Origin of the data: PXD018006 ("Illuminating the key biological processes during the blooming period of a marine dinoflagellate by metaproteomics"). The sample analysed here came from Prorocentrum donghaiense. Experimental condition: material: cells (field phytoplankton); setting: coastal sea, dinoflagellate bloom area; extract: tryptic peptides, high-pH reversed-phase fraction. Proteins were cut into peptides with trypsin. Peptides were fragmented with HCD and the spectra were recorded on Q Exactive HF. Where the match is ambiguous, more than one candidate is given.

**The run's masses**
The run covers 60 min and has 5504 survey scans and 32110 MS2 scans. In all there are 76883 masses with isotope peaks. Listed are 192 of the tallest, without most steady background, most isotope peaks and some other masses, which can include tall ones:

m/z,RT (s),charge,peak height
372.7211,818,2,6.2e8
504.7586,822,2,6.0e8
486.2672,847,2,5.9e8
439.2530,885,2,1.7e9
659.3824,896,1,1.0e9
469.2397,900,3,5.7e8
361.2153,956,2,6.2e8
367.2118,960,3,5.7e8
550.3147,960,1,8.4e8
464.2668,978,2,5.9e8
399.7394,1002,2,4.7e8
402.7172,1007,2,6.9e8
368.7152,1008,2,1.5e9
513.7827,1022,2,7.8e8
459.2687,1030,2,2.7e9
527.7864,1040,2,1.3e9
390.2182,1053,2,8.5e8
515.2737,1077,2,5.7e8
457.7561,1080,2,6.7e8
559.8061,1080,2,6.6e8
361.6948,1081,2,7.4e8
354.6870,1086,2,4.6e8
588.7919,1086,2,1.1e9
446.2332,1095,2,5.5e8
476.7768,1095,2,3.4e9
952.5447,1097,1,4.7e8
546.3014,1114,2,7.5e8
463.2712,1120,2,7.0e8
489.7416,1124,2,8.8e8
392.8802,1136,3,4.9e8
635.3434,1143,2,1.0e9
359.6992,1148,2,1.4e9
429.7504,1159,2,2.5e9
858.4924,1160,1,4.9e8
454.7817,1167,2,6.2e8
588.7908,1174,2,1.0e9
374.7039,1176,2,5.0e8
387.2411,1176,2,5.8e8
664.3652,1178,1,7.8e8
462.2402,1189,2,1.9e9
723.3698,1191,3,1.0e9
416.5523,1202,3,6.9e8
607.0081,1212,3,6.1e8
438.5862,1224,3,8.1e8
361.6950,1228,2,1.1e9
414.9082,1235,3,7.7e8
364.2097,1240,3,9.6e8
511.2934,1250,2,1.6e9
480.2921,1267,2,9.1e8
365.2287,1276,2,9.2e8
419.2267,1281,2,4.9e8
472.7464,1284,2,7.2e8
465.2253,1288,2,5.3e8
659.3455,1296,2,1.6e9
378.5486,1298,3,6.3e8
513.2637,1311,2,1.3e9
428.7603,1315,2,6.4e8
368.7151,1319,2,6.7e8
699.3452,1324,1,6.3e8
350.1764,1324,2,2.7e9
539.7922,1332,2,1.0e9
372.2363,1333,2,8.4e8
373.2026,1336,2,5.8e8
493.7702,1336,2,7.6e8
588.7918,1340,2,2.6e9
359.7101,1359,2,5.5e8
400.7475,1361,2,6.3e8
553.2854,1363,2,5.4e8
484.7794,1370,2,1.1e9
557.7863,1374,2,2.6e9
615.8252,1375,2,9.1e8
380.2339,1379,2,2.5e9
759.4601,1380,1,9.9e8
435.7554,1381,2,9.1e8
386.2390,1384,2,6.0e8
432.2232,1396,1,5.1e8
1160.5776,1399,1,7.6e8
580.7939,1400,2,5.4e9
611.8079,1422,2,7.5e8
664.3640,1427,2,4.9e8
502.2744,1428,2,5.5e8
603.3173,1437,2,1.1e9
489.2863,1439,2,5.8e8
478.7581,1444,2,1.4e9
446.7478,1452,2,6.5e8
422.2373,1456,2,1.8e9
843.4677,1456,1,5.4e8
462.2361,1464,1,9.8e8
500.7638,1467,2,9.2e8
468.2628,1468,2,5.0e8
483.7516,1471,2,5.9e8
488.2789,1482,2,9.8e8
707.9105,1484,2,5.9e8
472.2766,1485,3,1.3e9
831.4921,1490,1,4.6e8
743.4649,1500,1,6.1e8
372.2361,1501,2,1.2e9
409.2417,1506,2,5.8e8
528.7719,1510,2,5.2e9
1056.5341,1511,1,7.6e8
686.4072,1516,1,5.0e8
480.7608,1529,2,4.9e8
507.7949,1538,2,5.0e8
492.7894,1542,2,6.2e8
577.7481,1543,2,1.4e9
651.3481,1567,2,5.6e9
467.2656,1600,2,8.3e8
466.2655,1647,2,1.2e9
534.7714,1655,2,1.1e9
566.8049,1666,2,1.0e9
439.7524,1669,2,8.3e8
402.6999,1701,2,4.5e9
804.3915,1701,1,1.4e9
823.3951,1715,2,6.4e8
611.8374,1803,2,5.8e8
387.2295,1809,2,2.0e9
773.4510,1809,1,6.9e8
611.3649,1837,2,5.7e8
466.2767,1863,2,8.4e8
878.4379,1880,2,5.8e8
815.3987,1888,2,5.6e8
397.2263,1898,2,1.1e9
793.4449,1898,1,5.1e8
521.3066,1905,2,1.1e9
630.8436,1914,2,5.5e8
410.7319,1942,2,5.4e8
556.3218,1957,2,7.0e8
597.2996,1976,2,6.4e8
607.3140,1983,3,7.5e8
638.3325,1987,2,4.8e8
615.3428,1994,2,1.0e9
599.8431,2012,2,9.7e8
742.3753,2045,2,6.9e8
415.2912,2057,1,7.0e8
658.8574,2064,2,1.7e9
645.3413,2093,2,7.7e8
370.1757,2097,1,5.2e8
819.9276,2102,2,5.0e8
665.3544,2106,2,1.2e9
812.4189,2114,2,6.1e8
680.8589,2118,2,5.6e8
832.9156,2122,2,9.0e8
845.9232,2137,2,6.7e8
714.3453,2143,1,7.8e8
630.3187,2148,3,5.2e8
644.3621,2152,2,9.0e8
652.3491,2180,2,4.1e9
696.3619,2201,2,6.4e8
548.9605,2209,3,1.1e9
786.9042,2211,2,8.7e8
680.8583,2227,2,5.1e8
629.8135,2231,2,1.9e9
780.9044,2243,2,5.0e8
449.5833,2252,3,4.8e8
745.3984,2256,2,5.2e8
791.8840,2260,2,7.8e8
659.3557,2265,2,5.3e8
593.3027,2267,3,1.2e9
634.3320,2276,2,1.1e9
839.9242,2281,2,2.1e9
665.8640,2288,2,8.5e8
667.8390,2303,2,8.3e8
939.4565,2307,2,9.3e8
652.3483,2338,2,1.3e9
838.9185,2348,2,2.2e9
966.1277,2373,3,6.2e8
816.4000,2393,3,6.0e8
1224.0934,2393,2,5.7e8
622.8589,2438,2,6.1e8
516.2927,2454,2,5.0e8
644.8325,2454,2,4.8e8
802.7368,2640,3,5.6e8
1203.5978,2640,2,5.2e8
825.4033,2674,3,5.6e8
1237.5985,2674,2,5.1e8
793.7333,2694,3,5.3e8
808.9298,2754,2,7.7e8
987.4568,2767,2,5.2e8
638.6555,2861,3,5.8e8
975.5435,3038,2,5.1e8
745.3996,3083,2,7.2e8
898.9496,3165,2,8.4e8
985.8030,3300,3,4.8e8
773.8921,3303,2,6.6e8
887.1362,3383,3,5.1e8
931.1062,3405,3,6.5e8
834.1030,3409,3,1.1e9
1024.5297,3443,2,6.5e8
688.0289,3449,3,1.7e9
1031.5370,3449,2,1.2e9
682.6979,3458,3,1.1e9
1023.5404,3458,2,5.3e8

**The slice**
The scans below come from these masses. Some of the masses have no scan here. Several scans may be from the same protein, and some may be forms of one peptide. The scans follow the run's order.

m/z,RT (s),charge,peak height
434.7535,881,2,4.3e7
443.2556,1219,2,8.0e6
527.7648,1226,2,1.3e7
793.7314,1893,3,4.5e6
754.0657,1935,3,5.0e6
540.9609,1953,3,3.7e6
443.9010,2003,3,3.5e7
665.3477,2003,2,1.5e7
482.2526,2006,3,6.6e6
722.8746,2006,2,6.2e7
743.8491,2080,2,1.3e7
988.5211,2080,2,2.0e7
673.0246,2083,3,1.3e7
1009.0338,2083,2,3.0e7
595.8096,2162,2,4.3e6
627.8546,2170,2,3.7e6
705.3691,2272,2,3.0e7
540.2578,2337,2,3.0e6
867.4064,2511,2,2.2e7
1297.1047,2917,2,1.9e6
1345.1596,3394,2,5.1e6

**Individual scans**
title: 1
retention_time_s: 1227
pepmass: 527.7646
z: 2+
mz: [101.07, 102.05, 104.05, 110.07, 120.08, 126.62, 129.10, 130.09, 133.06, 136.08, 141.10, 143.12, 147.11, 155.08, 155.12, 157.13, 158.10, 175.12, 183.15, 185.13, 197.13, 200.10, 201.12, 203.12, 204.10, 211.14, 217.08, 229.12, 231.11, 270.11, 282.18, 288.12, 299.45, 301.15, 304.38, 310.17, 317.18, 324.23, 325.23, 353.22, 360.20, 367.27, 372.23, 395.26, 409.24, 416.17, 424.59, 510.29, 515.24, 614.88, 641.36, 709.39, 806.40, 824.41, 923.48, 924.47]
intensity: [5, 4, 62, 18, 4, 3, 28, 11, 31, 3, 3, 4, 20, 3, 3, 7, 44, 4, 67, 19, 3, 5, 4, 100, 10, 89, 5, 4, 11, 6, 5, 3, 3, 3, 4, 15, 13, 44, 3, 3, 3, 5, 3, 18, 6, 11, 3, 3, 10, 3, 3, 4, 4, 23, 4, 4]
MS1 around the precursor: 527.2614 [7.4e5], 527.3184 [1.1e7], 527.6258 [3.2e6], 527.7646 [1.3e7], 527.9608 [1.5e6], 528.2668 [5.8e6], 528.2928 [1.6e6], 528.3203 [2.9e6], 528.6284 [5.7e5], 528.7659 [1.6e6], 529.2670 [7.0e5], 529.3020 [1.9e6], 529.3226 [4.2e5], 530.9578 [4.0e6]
Assignments: {"203.12": "a2", "104.05": "imm. M", "129.10": "y1-H2O", "824.41": "y7", "147.11": "y1", "310.17": "y2", "416.17": "int(DTAQ)", "130.09": "y1-NH3", "231.11": "b2", "270.11": "int(DTA-H2O)", "409.24": "y3", "101.07": "imm. Q", "709.39": "y6", "923.48": "y8", "806.40": "y7-H2O", "288.12": "int(DTA)", "136.08": "imm. Y", "301.15": "int(TAQ)"}
Suggested sequence: MVDTAQVYK
Conf.: very high, 99%
Source protein: NADP-dependent oxidoreductase domain-containing protein (PCOR1329_LOCUS56603, A0ABN9XPF9, Prorocentrum cordatum)

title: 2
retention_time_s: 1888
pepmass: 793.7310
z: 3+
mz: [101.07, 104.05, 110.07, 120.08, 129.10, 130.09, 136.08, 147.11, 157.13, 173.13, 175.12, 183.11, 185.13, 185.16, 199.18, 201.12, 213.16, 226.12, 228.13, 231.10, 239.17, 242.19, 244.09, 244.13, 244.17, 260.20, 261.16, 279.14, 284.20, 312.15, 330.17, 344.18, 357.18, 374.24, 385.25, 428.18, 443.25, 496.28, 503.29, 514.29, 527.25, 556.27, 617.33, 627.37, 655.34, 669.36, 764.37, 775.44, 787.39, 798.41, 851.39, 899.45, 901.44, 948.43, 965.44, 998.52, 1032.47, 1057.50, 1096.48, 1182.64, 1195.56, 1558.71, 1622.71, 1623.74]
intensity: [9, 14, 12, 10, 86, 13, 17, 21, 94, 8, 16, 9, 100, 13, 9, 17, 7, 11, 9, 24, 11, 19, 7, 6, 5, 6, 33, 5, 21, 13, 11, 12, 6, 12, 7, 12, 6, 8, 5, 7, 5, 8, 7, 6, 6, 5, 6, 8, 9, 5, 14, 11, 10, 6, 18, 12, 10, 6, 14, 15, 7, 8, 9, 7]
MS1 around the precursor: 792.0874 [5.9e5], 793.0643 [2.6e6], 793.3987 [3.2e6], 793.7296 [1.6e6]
Assignments: {"185.13": "b2", "157.13": "a2", "129.10": "y1-H2O", "261.16": "y2", "231.10": "int(TE)", "284.20": "b3", "147.11": "y1", "242.19": "int(LK)", "965.44": "y8", "201.12": "int(VT)", "1182.64": "b11", "104.05": "imm. M", "851.39": "y7", "1096.48": "y9", "312.15": "int(VTE-H2O)", "130.09": "y1-NH3", "185.16": "int(LV-CO)", "374.24": "y3", "428.18": "int(PSQD)", "344.18": "int(TEL)", "330.17": "int(VTE)", "1032.47": "y9-CH4SO", "901.44": "y8-CH4SO", "1622.71": "y14", "183.11": "int(VT-H2O)", "787.39": "p-NH3(3+)", "101.07": "imm. Q", "228.13": "int(IN)", "173.13": "int(VT-CO)", "496.28": "b5-H2O", "1558.71": "y14-CH4SO", "244.09": "int(QD)", "514.29": "b5", "617.33": "y5", "213.16": "int(LV)", "385.25": "b4", "764.37": "y6", "627.37": "b6", "244.13": "y2-NH3", "443.25": "int(LVTE)", "357.18": "int(NEI)", "527.25": "int(PSQDV)", "798.41": "b15-H2O(2+)", "503.29": "y4"}
Suggested sequence: ALVTELKPSQDVMNSM[Oxidation]NEINK selected as M+2
Conf.: very high, 99%
Source protein: Band 7 domain-containing protein (PCOR1329_LOCUS4176, A0ABN9PR64, Prorocentrum cordatum)

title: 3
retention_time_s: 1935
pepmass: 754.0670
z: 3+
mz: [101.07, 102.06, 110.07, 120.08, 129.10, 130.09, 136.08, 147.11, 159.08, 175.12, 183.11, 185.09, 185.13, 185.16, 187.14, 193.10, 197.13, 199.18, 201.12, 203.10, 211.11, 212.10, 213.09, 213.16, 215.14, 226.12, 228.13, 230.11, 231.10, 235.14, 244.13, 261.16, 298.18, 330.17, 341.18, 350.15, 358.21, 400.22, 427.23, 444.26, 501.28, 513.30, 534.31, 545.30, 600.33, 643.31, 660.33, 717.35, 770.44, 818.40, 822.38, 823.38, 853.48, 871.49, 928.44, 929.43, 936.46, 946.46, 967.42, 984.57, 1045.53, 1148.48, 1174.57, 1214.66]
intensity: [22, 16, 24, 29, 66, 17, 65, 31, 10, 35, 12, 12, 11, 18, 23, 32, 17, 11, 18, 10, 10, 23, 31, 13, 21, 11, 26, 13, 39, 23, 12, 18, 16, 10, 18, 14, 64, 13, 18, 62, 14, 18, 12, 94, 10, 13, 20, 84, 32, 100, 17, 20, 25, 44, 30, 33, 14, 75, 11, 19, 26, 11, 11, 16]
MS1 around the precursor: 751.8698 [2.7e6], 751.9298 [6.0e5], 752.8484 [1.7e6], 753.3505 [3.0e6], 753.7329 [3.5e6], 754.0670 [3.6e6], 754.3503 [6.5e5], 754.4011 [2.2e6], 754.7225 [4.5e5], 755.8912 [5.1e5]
Assignments: {"818.40": "y8", "545.30": "y5", "717.35": "y7", "946.46": "y9", "129.10": "a2", "444.26": "y4", "871.49": "b9", "231.10": "int(TE)", "175.12": "y1", "929.43": "y9-NH3", "770.44": "b8", "213.09": "int(TE-H2O)", "1045.53": "y10", "228.13": "int(VQ)", "853.48": "b9-H2O", "187.14": "int(LT-CO)", "212.10": "int(QT-H2O)", "101.07": "imm. Q", "215.14": "int(LT)", "660.33": "y6", "984.57": "b10", "201.12": "int(IS)", "427.23": "y4-NH3", "513.30": "b5", "197.13": "int(LT-H2O)", "1214.66": "b12", "102.06": "imm. E", "643.31": "y6-NH3", "400.22": "b4", "230.11": "int(QT)", "183.11": "int(IS-H2O)", "534.31": "b11-H2O(2+)", "244.13": "a3", "1174.57": "y11", "600.33": "b6", "203.10": "int(TE-CO)", "159.08": "int(TG)", "330.17": "int(TEV)"}
Suggested sequence: VGDKISGLTITEVQTGDTPATR selected as M+1
Conf.: very high, 99%
Source protein: S1 motif domain-containing protein (PCOR1329_LOCUS21746, A0ABN9RL47, Prorocentrum cordatum)

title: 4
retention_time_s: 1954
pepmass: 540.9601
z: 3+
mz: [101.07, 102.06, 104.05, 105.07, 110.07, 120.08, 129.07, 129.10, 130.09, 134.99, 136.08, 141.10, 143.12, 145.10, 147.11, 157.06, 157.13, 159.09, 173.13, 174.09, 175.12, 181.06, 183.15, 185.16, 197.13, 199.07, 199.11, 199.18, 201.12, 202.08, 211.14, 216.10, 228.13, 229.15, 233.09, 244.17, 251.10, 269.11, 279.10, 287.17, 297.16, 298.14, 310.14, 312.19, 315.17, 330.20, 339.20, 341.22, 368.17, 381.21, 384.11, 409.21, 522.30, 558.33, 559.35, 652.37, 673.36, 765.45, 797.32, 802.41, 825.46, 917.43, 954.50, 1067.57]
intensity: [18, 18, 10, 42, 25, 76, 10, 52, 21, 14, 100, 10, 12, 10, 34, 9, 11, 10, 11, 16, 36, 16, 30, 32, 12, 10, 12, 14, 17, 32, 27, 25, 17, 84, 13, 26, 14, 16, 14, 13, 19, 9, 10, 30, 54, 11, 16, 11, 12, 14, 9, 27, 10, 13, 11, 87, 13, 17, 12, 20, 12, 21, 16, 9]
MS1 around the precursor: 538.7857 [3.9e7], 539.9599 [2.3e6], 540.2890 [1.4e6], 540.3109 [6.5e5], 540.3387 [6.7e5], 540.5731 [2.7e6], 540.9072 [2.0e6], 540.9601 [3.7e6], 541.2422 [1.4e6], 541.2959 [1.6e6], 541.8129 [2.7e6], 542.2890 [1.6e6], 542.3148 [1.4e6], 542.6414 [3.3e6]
Assignments: {"175.12": "y1", "409.21": "b4-NH3", "216.10": "b2", "110.07": "imm. H", "102.06": "imm. E", "101.07": "imm. Q", "954.50": "y8", "825.46": "y7", "559.35": "y5", "199.07": "b2-NH3", "1067.57": "y9"}
Suggested sequence: SQPLQLEHEASILR
Conf.: moderate, 80%
Source protein: Casein kinase I (PCOR1329_LOCUS43710, A0ABN9U025, Prorocentrum cordatum), if the peptide is right

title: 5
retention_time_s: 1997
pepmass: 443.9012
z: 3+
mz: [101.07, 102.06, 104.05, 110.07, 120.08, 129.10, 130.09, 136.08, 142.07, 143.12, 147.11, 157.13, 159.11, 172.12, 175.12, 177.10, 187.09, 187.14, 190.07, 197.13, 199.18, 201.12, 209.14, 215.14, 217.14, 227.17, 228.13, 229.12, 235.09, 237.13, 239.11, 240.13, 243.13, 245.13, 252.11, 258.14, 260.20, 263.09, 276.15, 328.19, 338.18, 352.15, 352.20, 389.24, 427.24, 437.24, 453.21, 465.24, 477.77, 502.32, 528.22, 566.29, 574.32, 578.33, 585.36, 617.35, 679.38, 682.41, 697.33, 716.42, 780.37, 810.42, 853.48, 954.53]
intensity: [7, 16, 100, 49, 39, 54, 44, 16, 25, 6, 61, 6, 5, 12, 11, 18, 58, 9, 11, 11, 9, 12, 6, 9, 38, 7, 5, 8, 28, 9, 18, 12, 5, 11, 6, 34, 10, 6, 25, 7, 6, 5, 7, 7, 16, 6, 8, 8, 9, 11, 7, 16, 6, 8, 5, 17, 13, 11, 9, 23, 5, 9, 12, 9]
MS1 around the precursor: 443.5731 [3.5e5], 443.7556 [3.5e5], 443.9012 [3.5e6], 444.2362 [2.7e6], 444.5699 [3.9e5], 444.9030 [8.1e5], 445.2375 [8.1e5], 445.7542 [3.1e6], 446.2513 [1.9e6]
Assignments: {"104.05": "imm. M", "147.11": "y1", "129.10": "y1-H2O", "110.07": "imm. H", "130.09": "y1-NH3", "217.14": "int(ML-CO)", "258.14": "y2-H2O", "235.09": "a2", "276.15": "y2", "716.42": "y6", "239.11": "int(TH)", "617.35": "y5", "427.24": "y7(2+)", "102.06": "imm. E", "201.12": "int(DL-CO)", "853.48": "y7", "502.32": "y4", "245.13": "int(ML)", "197.13": "int(LT-H2O)", "199.18": "int(LI-CO)", "187.14": "int(LT-CO)", "477.77": "y8(2+)", "954.53": "y8", "237.13": "int(HV)", "215.14": "int(LT)", "453.21": "int(THVD)", "465.24": "int(HVDL)", "229.12": "int(DL)", "389.24": "y3", "328.19": "int(VDL)", "227.17": "int(LI)", "263.09": "b2", "209.14": "int(HV-CO)", "338.18": "int(THV)", "243.13": "int(IE)"}
Suggested sequence: MMLTHVDLIEK
Conf.: very high, 99%
Source protein: DNA-directed RNA polymerases I, II, and III subunit RPABC5 (PMIC02512_LOCUS4468, A0A7S2TE61, Prorocentrum micans)

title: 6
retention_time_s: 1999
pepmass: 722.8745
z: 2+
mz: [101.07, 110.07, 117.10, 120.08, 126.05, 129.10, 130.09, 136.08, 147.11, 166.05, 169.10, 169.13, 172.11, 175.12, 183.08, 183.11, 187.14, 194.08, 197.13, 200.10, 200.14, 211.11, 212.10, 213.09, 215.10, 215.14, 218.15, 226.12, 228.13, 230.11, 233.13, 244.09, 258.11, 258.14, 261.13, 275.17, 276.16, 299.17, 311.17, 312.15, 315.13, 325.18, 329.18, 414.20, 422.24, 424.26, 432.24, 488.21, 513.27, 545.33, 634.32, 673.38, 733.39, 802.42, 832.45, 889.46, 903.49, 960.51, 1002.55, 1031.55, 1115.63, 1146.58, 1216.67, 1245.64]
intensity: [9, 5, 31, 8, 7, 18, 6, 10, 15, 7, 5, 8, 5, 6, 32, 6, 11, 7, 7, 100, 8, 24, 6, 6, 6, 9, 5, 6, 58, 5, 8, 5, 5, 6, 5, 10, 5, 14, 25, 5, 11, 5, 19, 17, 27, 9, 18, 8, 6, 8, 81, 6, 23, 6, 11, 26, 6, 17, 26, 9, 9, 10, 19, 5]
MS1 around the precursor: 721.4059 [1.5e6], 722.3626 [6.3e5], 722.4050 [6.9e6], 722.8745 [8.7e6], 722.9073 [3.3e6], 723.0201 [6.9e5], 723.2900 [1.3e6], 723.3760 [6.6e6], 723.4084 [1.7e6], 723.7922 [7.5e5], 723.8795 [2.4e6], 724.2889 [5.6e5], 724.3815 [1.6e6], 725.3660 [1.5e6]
Assignments: {"200.10": "b2", "634.32": "y6", "228.13": "int(QV)", "183.08": "b2-NH3", "422.24": "y4", "733.39": "y7", "129.10": "y1-H2O", "960.51": "y10", "414.20": "b4", "147.11": "y1", "299.17": "b3", "315.13": "int(DAGA)", "832.45": "y8", "275.17": "y3", "1146.58": "y12", "101.07": "imm. Q", "1031.55": "y11", "120.08": "imm. F", "488.21": "int(PDFGA)", "200.14": "y2-H2O", "169.13": "int(VP-CO)", "197.13": "int(VP)", "130.09": "y1-NH3", "258.14": "y3-NH3", "213.09": "int(PD)", "215.10": "int(VD)", "903.49": "y9", "172.11": "a2", "218.15": "y2", "1245.64": "y13", "244.09": "int(DAG)", "312.15": "int(VPD)"}
Suggested sequence: AQVDAGAVVPDFGAK
Conf.: very high, 99%
Source protein: Uncharacterized protein (PCOR1329_LOCUS8010, A0ABN9Q5J7, Prorocentrum cordatum)

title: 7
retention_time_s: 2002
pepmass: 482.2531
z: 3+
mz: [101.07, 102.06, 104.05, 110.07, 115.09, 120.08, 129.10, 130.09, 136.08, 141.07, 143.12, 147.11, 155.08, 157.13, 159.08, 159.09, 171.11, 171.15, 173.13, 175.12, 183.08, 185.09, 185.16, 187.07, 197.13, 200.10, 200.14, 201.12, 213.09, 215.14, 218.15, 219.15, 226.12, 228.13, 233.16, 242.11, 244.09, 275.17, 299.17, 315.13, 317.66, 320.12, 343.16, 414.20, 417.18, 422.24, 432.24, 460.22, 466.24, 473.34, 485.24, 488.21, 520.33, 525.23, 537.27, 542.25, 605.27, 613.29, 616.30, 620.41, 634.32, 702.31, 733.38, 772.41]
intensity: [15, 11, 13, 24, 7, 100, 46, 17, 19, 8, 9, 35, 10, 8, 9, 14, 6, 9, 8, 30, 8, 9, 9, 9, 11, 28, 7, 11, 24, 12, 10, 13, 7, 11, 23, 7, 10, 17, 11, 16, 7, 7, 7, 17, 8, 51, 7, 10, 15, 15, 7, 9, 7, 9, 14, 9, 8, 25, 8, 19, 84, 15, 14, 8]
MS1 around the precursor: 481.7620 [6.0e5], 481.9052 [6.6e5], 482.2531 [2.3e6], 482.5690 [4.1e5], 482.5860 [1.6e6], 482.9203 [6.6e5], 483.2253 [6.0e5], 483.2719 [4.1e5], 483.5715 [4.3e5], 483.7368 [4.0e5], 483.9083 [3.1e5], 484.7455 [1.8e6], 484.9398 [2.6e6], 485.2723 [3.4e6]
The same neutral mass as scan 6, in a different charge state and at about the same time. Recurring here: scan 6's b3, b4, y1, y2, y3, y4, y6 and y7.
Assignments: {"120.08": "imm. F", "634.32": "y6", "422.24": "y4", "129.10": "y1-H2O", "147.11": "y1", "200.10": "b2", "613.29": "b7", "213.09": "int(PD)", "130.09": "y1-NH3", "414.20": "b4", "275.17": "y3", "315.13": "int(DAGA)", "101.07": "imm. Q", "537.27": "y5", "733.38": "y7", "228.13": "int(QV)", "201.12": "y2-NH3", "197.13": "int(VP)", "299.17": "b3", "218.15": "y2", "244.09": "int(DAG)", "143.12": "int(AV-CO)", "187.07": "int(DA)", "525.23": "b6-NH3", "159.08": "int(DA-CO)", "185.09": "int(PD-CO)", "542.25": "b6", "488.21": "int(PDFGA)", "183.08": "b2-NH3", "417.18": "int(PDFG)", "317.66": "y6(2+)", "485.24": "b5", "343.16": "int(QVD)", "320.12": "int(DFG)", "200.14": "y2-H2O", "171.11": "int(AV)"}
Suggested sequence: AQVDAGAVVPDFGAK
Conf.: very high, 99%
Source protein: Uncharacterized protein (PCOR1329_LOCUS8010, A0ABN9Q5J7, Prorocentrum cordatum)

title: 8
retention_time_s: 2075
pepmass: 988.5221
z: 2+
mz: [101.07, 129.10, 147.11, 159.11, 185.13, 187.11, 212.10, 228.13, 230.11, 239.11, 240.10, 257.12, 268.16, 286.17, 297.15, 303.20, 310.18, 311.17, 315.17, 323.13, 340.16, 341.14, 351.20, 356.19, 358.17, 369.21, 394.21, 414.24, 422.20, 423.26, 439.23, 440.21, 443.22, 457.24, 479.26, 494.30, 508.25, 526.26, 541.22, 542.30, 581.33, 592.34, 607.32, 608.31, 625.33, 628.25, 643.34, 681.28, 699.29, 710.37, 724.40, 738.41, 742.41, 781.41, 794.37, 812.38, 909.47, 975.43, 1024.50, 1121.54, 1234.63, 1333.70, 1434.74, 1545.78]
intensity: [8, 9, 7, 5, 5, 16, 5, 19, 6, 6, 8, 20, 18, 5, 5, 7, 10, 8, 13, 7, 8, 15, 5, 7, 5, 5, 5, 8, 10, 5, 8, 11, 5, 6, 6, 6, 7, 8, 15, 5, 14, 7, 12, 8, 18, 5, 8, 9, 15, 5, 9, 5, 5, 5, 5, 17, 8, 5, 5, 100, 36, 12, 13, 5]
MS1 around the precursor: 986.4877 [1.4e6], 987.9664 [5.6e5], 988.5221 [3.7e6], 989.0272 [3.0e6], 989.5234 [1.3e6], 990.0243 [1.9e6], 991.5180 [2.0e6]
Assignments: {"1121.54": "y10", "1234.63": "y11", "257.12": "int(QQ)", "228.13": "int(VQ)", "268.16": "b3-H2O", "625.33": "b6-H2O", "187.11": "b2", "341.14": "int(PDQ)", "541.22": "int(PDQAE)", "581.33": "y5", "315.17": "int(SVQ)", "1434.74": "y13", "1333.70": "y12", "310.18": "y2", "724.40": "b7-H2O", "129.10": "y1-H2O", "340.16": "int(QQT-H2O)", "414.24": "b4", "909.47": "y8", "643.34": "b6", "101.07": "imm. Q", "356.19": "int(VQQ)", "147.11": "y1", "457.24": "int(VQQT)", "494.30": "y4", "230.11": "int(QT)", "159.11": "a2", "710.37": "y6", "286.17": "b3", "1024.50": "y9", "742.41": "b7", "358.17": "int(QQT)", "185.13": "int(AI)", "1545.78": "y14-NH3", "443.22": "int(SVQQ)", "423.26": "y3", "781.41": "y7", "212.10": "int(QT-H2O)", "297.15": "int(SVQ-H2O)", "542.30": "b5", "628.25": "int(PDQAES)"}
Suggested sequence: VSVQQTVIPDQAESAIYK
Conf.: very high, 99%
Source protein: a variant or close relative of Band 7 domain-containing protein (PCOR1329_LOCUS4176, A0ABN9PR64, Prorocentrum cordatum)

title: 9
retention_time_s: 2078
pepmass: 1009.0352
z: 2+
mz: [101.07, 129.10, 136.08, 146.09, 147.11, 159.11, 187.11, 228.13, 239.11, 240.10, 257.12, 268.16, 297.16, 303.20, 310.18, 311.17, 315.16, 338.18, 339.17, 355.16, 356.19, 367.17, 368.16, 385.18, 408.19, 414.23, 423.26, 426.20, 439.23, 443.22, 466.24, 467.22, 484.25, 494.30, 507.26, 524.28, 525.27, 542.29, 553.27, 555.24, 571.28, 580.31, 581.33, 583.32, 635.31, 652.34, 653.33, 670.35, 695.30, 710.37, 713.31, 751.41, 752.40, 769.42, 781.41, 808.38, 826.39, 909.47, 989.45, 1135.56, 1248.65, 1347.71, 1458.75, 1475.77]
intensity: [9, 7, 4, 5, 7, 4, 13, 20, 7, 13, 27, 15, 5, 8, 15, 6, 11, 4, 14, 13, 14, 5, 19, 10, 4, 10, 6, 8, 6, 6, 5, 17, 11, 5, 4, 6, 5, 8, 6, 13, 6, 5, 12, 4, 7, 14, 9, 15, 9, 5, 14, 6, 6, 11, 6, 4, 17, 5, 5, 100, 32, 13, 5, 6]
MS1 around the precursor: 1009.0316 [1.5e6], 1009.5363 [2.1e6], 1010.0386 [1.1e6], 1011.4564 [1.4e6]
Assignments: {"1135.56": "y10", "1248.65": "y11", "257.12": "int(QQ)", "228.13": "int(VQ)", "310.18": "y2", "268.16": "b3-H2O", "670.35": "b6", "652.34": "b6-H2O", "356.19": "int(VQQ)", "555.24": "int(PEQAE)", "1347.71": "y12", "187.11": "b2", "355.16": "int(PEQ)", "581.33": "y5", "769.42": "b7", "315.16": "int(SVQ)", "484.25": "int(VQQQ)", "414.23": "b4", "385.18": "int(QQQ)", "101.07": "imm. Q", "542.29": "b5", "426.20": "int(PEQA)", "147.11": "y1", "129.10": "y1-H2O", "443.22": "int(SVQQ)", "751.41": "b7-H2O", "781.41": "y7", "752.40": "b7-NH3", "1475.77": "y13", "423.26": "y3", "524.28": "b5-H2O", "710.37": "y6", "297.16": "int(SVQ-H2O)", "1458.75": "y13-NH3", "909.47": "y8", "494.30": "y4", "525.27": "b5-NH3", "159.11": "a2", "136.08": "imm. Y"}
Suggested sequence: VSVQQQVIPEQAESAIYK
Conf.: very high, 99%
Source protein: Band 7 domain-containing protein (PCOR1329_LOCUS4176, A0ABN9PR64, Prorocentrum cordatum)

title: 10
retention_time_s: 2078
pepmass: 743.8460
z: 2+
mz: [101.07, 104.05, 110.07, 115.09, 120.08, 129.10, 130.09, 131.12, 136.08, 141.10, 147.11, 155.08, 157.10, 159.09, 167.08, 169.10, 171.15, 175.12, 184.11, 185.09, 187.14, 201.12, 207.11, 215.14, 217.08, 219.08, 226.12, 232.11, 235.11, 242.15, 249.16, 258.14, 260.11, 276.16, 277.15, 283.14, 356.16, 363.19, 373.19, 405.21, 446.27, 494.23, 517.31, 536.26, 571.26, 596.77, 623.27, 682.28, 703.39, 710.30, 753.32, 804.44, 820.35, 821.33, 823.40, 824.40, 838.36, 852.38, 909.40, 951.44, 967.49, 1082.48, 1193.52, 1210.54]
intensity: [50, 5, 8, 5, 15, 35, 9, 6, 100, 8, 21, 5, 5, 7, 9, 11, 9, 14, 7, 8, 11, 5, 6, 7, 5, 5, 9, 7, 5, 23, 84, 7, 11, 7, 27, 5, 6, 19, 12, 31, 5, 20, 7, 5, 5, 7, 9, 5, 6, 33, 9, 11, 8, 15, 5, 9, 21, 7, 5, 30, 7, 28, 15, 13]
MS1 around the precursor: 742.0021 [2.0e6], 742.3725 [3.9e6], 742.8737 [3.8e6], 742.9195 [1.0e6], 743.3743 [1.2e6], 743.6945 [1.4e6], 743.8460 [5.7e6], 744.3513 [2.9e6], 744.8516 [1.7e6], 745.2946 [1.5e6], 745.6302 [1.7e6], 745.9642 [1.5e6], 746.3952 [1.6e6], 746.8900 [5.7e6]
Assignments: {"136.08": "imm. Y", "249.16": "a2", "101.07": "imm. Q", "129.10": "y1-H2O", "710.30": "y6", "405.21": "b3", "951.44": "y8", "1082.48": "y9", "277.15": "b2", "242.15": "int(LQ)", "147.11": "y1", "838.36": "y7", "494.23": "y4", "363.19": "y3", "821.33": "y7-NH3", "1210.54": "y10", "373.19": "int(LQM)", "260.11": "int(QM)", "130.09": "y1-NH3", "623.27": "y5", "820.35": "y7-H2O", "232.11": "int(QM-CO)", "276.16": "y2", "596.77": "y10-H2O(2+)", "258.14": "y2-H2O", "104.05": "imm. M", "219.08": "int(MS)", "536.26": "b4", "217.08": "int(SE)"}
Suggested sequence: YLQMLQSEMSEK
Conf.: very high, 99%
Source protein: DNA-directed RNA polymerases I, II, and III subunit RPABC5 (PMIC02512_LOCUS4468, A0A7S2TE61, Prorocentrum micans)

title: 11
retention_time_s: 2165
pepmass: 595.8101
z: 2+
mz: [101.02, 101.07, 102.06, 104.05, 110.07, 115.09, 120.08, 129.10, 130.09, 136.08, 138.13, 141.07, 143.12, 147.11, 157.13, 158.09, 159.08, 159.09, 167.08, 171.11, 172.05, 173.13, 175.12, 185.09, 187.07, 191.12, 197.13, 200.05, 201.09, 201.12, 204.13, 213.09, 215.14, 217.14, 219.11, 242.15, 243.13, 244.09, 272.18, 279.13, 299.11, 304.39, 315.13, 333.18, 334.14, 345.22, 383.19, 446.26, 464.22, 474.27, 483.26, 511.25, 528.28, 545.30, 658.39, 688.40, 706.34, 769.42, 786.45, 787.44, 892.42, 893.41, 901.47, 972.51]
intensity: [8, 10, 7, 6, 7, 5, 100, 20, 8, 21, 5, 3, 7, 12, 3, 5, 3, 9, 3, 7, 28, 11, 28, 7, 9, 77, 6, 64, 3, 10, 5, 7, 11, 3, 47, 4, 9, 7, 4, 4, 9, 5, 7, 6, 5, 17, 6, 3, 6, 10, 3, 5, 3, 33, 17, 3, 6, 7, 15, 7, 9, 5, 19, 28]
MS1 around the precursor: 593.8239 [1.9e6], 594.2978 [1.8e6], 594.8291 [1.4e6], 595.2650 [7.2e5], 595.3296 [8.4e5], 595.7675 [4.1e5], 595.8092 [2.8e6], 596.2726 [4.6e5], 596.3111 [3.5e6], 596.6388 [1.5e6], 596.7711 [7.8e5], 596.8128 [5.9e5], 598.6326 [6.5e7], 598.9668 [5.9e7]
Assignments: {"120.08": "imm. F", "191.12": "a2", "219.11": "b2", "545.30": "y5", "972.51": "y9", "175.12": "y1", "901.47": "y8", "658.39": "y6", "345.22": "y3", "786.45": "y7", "474.27": "y4", "101.07": "imm. Q", "187.07": "int(AD)", "315.13": "int(ADQ)", "244.09": "int(DQ)", "102.06": "imm. E", "171.11": "int(GL)", "769.42": "y7-NH3", "143.12": "int(GL-CO)", "334.14": "int(FAD)", "158.09": "y1-NH3", "242.15": "int(QL)", "159.08": "int(AD-CO)", "201.09": "int(AE)", "528.28": "y5-NH3"}
Suggested sequence: AFADQLAEGLR
Conf.: very high, 99%
Source protein: Uncharacterized protein (PCOR1329_LOCUS50618, A0ABN9UQ72, Prorocentrum cordatum)

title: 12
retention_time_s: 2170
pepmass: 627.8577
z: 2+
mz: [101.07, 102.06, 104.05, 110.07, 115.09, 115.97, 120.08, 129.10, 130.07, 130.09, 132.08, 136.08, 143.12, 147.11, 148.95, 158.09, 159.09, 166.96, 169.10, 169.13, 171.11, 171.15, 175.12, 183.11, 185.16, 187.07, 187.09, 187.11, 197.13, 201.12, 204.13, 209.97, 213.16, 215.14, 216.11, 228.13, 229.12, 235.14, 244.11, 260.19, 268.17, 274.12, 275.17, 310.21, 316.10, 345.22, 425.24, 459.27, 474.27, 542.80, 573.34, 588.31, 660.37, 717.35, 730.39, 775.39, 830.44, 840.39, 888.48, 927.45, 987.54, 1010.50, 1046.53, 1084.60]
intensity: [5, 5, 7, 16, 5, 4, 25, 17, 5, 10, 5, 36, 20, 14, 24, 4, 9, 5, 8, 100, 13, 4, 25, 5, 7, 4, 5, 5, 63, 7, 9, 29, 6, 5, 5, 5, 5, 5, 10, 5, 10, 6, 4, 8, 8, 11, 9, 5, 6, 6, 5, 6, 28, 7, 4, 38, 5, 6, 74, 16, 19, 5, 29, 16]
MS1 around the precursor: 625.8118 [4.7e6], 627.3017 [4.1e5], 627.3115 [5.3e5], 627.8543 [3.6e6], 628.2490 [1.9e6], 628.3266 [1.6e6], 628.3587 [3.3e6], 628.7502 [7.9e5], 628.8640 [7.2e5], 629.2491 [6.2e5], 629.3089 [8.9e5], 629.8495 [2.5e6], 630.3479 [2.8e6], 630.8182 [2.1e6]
Assignments: {"888.48": "y8", "775.39": "y7", "660.37": "y6", "175.12": "y1", "143.12": "a2", "987.54": "y9", "1084.60": "y10", "171.11": "b2", "345.22": "y3", "268.17": "b3", "425.24": "int(PVLD)", "310.21": "int(PVL)", "474.27": "y4", "542.80": "y10(2+)", "102.06": "imm. E", "158.09": "y1-NH3"}
Suggested sequence: VAPVLDSVEGLR
Conf.: very high, 99%
Source protein: D-isomer specific 2-hydroxyacid dehydrogenase NAD-binding domain-containing protein (PCOR1329_LOCUS49958, A0ABN9UMR1, Prorocentrum cordatum)

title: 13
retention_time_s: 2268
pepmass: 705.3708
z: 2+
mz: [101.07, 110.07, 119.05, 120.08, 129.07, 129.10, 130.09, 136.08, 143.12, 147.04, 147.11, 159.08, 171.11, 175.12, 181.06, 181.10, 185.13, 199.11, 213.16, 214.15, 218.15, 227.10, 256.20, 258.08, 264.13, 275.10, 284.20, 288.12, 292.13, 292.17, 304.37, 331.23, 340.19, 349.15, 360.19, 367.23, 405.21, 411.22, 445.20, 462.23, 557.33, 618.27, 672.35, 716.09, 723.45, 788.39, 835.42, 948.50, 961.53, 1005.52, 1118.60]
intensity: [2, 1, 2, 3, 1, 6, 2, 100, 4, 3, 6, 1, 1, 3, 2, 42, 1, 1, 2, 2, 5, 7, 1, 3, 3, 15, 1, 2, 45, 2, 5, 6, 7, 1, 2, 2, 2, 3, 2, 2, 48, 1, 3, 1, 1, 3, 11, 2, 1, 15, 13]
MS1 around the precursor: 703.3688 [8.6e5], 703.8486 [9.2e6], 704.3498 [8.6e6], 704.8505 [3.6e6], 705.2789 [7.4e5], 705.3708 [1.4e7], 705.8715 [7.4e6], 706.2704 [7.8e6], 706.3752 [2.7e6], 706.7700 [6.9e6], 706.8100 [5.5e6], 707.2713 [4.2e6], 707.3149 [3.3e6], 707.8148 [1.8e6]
Assignments: -
Suggested sequence: unidentified

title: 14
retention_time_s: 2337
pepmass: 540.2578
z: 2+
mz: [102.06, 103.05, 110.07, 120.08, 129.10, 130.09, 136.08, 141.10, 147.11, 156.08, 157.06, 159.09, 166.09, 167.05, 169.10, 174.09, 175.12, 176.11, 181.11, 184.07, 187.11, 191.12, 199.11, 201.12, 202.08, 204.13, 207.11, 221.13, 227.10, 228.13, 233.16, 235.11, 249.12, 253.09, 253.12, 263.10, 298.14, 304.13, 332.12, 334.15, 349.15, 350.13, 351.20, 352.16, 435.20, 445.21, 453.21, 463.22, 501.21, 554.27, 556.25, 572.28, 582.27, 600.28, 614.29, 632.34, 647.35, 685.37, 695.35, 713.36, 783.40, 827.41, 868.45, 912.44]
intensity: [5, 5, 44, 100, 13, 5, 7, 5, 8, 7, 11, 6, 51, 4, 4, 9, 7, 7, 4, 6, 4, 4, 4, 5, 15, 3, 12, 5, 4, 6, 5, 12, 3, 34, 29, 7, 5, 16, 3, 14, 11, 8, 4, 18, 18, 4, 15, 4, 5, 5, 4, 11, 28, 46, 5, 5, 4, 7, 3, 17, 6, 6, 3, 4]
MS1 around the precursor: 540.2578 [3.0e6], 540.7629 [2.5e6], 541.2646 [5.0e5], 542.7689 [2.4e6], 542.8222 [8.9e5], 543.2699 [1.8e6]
Assignments: {"120.08": "imm. F", "166.09": "y1", "600.28": "b5", "110.07": "imm. H", "253.09": "b2", "253.12": "y2", "582.27": "b5-H2O", "435.20": "b4-H2O", "713.36": "b6", "202.08": "int(NS)", "453.21": "b4", "235.11": "y2-H2O", "349.15": "y3-H2O", "572.28": "a5", "174.09": "int(NS-CO)", "350.13": "y3-NH3", "685.37": "a6", "827.41": "b7", "228.13": "int(LN)", "184.07": "int(NS-H2O)", "201.12": "int(IS)", "463.22": "y4-NH3", "695.35": "b6-H2O"}
Suggested sequence: HDISFLNSF
Conf.: very high, 99%
Source protein: Uncharacterized protein (PCOR1329_LOCUS49766, A0ABN9UP00, Prorocentrum cordatum)

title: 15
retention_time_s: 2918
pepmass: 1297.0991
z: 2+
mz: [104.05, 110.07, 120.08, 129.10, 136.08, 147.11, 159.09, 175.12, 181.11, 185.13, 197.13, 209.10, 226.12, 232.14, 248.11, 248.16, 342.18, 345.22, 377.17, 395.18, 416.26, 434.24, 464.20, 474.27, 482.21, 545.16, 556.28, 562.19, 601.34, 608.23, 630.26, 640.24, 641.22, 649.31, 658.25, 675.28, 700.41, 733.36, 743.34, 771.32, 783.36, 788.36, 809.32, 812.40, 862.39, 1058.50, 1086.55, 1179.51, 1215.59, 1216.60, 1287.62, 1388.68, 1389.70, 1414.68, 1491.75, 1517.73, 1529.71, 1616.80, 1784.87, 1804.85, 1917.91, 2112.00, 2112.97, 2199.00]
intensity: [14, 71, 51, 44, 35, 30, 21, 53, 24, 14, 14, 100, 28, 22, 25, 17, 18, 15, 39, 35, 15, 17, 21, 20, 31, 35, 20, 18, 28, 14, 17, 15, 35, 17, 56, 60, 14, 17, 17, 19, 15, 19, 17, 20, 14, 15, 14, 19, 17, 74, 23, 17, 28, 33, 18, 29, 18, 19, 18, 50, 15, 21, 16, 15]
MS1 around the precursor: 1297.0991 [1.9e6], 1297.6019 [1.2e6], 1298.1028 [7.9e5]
Assignments: -
Suggested sequence: unassigned

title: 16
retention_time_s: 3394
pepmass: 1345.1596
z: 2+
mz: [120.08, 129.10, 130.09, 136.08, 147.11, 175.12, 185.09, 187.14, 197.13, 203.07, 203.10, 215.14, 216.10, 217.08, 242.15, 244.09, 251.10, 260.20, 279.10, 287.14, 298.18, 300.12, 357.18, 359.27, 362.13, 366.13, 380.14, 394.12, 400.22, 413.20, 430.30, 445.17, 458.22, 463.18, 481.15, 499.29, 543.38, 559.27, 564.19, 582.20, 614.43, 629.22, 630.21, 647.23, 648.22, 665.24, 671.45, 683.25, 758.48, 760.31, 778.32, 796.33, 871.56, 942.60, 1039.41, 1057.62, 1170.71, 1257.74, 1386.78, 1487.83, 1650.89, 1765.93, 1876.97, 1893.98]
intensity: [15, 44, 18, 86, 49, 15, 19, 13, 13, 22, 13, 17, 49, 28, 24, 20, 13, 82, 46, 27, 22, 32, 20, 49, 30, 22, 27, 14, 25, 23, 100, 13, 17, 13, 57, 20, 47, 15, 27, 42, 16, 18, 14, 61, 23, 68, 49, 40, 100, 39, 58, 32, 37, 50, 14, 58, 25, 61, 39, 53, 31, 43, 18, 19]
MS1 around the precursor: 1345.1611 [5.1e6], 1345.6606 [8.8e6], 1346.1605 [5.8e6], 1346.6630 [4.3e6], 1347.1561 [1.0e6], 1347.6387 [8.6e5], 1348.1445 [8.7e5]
Assignments: {"430.30": "y4", "758.48": "y8", "136.08": "imm. Y", "260.20": "y2", "665.24": "b6-H2O", "1257.74": "y13", "778.32": "b7-H2O", "1057.62": "y11", "481.15": "b4", "1487.83": "y15", "942.60": "y10", "147.11": "y1", "216.10": "int(SGA)", "671.45": "y7", "359.27": "y3", "543.38": "y5", "279.10": "int(DY)", "129.10": "y1-H2O", "1765.93": "y17", "582.20": "b5", "683.25": "b6", "871.56": "y9", "796.33": "b7", "1650.89": "y16", "362.13": "int(YDT-H2O)", "217.08": "int(DT)", "380.14": "int(YDT)", "564.19": "b5-H2O", "1170.71": "y12", "242.15": "int(LQ)", "366.13": "b3", "203.07": "b2", "244.09": "int(QD)", "357.18": "int(LQD)", "1893.98": "y18", "185.09": "int(TT-H2O)", "130.09": "y1-NH3", "215.14": "int(TL)", "458.22": "int(TLQD)", "614.43": "y6", "1039.41": "b9", "394.12": "int(DYD)", "187.14": "int(TL-CO)", "203.10": "int(TT)", "197.13": "int(TL-H2O)", "251.10": "int(YS)"}
Suggested sequence: SDYDTTLQDYSE[Methyl]SLDALSGAIAVLK
Conf.: moderate, 70%
Source protein: Uncharacterized protein (PCOR1329_LOCUS18214, A0ABN9RB60, Prorocentrum cordatum), if the peptide is right

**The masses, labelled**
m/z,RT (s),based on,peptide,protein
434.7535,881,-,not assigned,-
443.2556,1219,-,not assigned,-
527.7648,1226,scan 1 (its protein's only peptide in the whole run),MVDTAQVYK,NADP-dependent oxidoreductase domain-containing protein (A0ABN9XPF9) (rests on one peptide)
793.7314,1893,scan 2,ALVTELKPSQDVMNSM[Oxidation]NEINK selected as M+2,Band 7 domain-containing protein (A0ABN9PR64)
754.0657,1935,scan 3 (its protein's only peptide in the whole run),VGDKISGLTITEVQTGDTPATR selected as M+1,S1 motif domain-containing protein (A0ABN9RL47) (rests on one peptide)
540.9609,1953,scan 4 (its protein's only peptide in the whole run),SQPLQLEHEASILR (uncertain),"Casein kinase I (A0ABN9U025), if the peptide is right (rests on one peptide)"
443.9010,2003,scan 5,MMLTHVDLIEK,"DNA-directed RNA polymerases I, II, and III subunit RPABC5 (A0A7S2TE61)"
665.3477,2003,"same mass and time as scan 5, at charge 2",MMLTHVDLIEK,"DNA-directed RNA polymerases I, II, and III subunit RPABC5 (A0A7S2TE61)"
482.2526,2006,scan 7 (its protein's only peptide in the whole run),AQVDAGAVVPDFGAK,Uncharacterized protein (A0ABN9Q5J7) (rests on one peptide)
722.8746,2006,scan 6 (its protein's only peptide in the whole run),AQVDAGAVVPDFGAK,Uncharacterized protein (A0ABN9Q5J7) (rests on one peptide)
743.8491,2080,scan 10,YLQMLQSEMSEK,"DNA-directed RNA polymerases I, II, and III subunit RPABC5 (A0A7S2TE61)"
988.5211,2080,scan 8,VSVQQTVIPDQAESAIYK,a variant or close relative of Band 7 domain-containing protein (A0ABN9PR64)
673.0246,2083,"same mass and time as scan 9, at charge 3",VSVQQQVIPEQAESAIYK,Band 7 domain-containing protein (A0ABN9PR64)
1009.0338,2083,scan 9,VSVQQQVIPEQAESAIYK,Band 7 domain-containing protein (A0ABN9PR64)
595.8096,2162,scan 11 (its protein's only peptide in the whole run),AFADQLAEGLR,Uncharacterized protein (A0ABN9UQ72) (rests on one peptide)
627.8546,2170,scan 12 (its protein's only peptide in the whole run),VAPVLDSVEGLR,D-isomer specific 2-hydroxyacid dehydrogenase NAD-binding domain-containing protein (A0ABN9UMR1) (rests on one peptide)
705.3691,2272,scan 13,not assigned,-
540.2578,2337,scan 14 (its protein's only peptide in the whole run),HDISFLNSF,Uncharacterized protein (A0ABN9UP00) (rests on one peptide)
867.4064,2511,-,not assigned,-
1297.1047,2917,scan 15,not assigned,-
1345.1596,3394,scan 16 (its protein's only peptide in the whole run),SDYDTTLQDYSE[Methyl]SLDALSGAIAVLK (uncertain),"Uncharacterized protein (A0ABN9RB60), if the peptide is right (rests on one peptide)"

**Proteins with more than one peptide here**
- Scans 2, 8 and 9: 3 peptides of Band 7 domain-containing protein (PCOR1329_LOCUS4176, A0ABN9PR64, Prorocentrum cordatum) or of its close relatives.
- Scans 5 and 10: 2 peptides of DNA-directed RNA polymerases I, II, and III subunit RPABC5 (PMIC02512_LOCUS4468, A0A7S2TE61, Prorocentrum micans). These scans cover residues 62-73 and 89-99 of its 125 residues.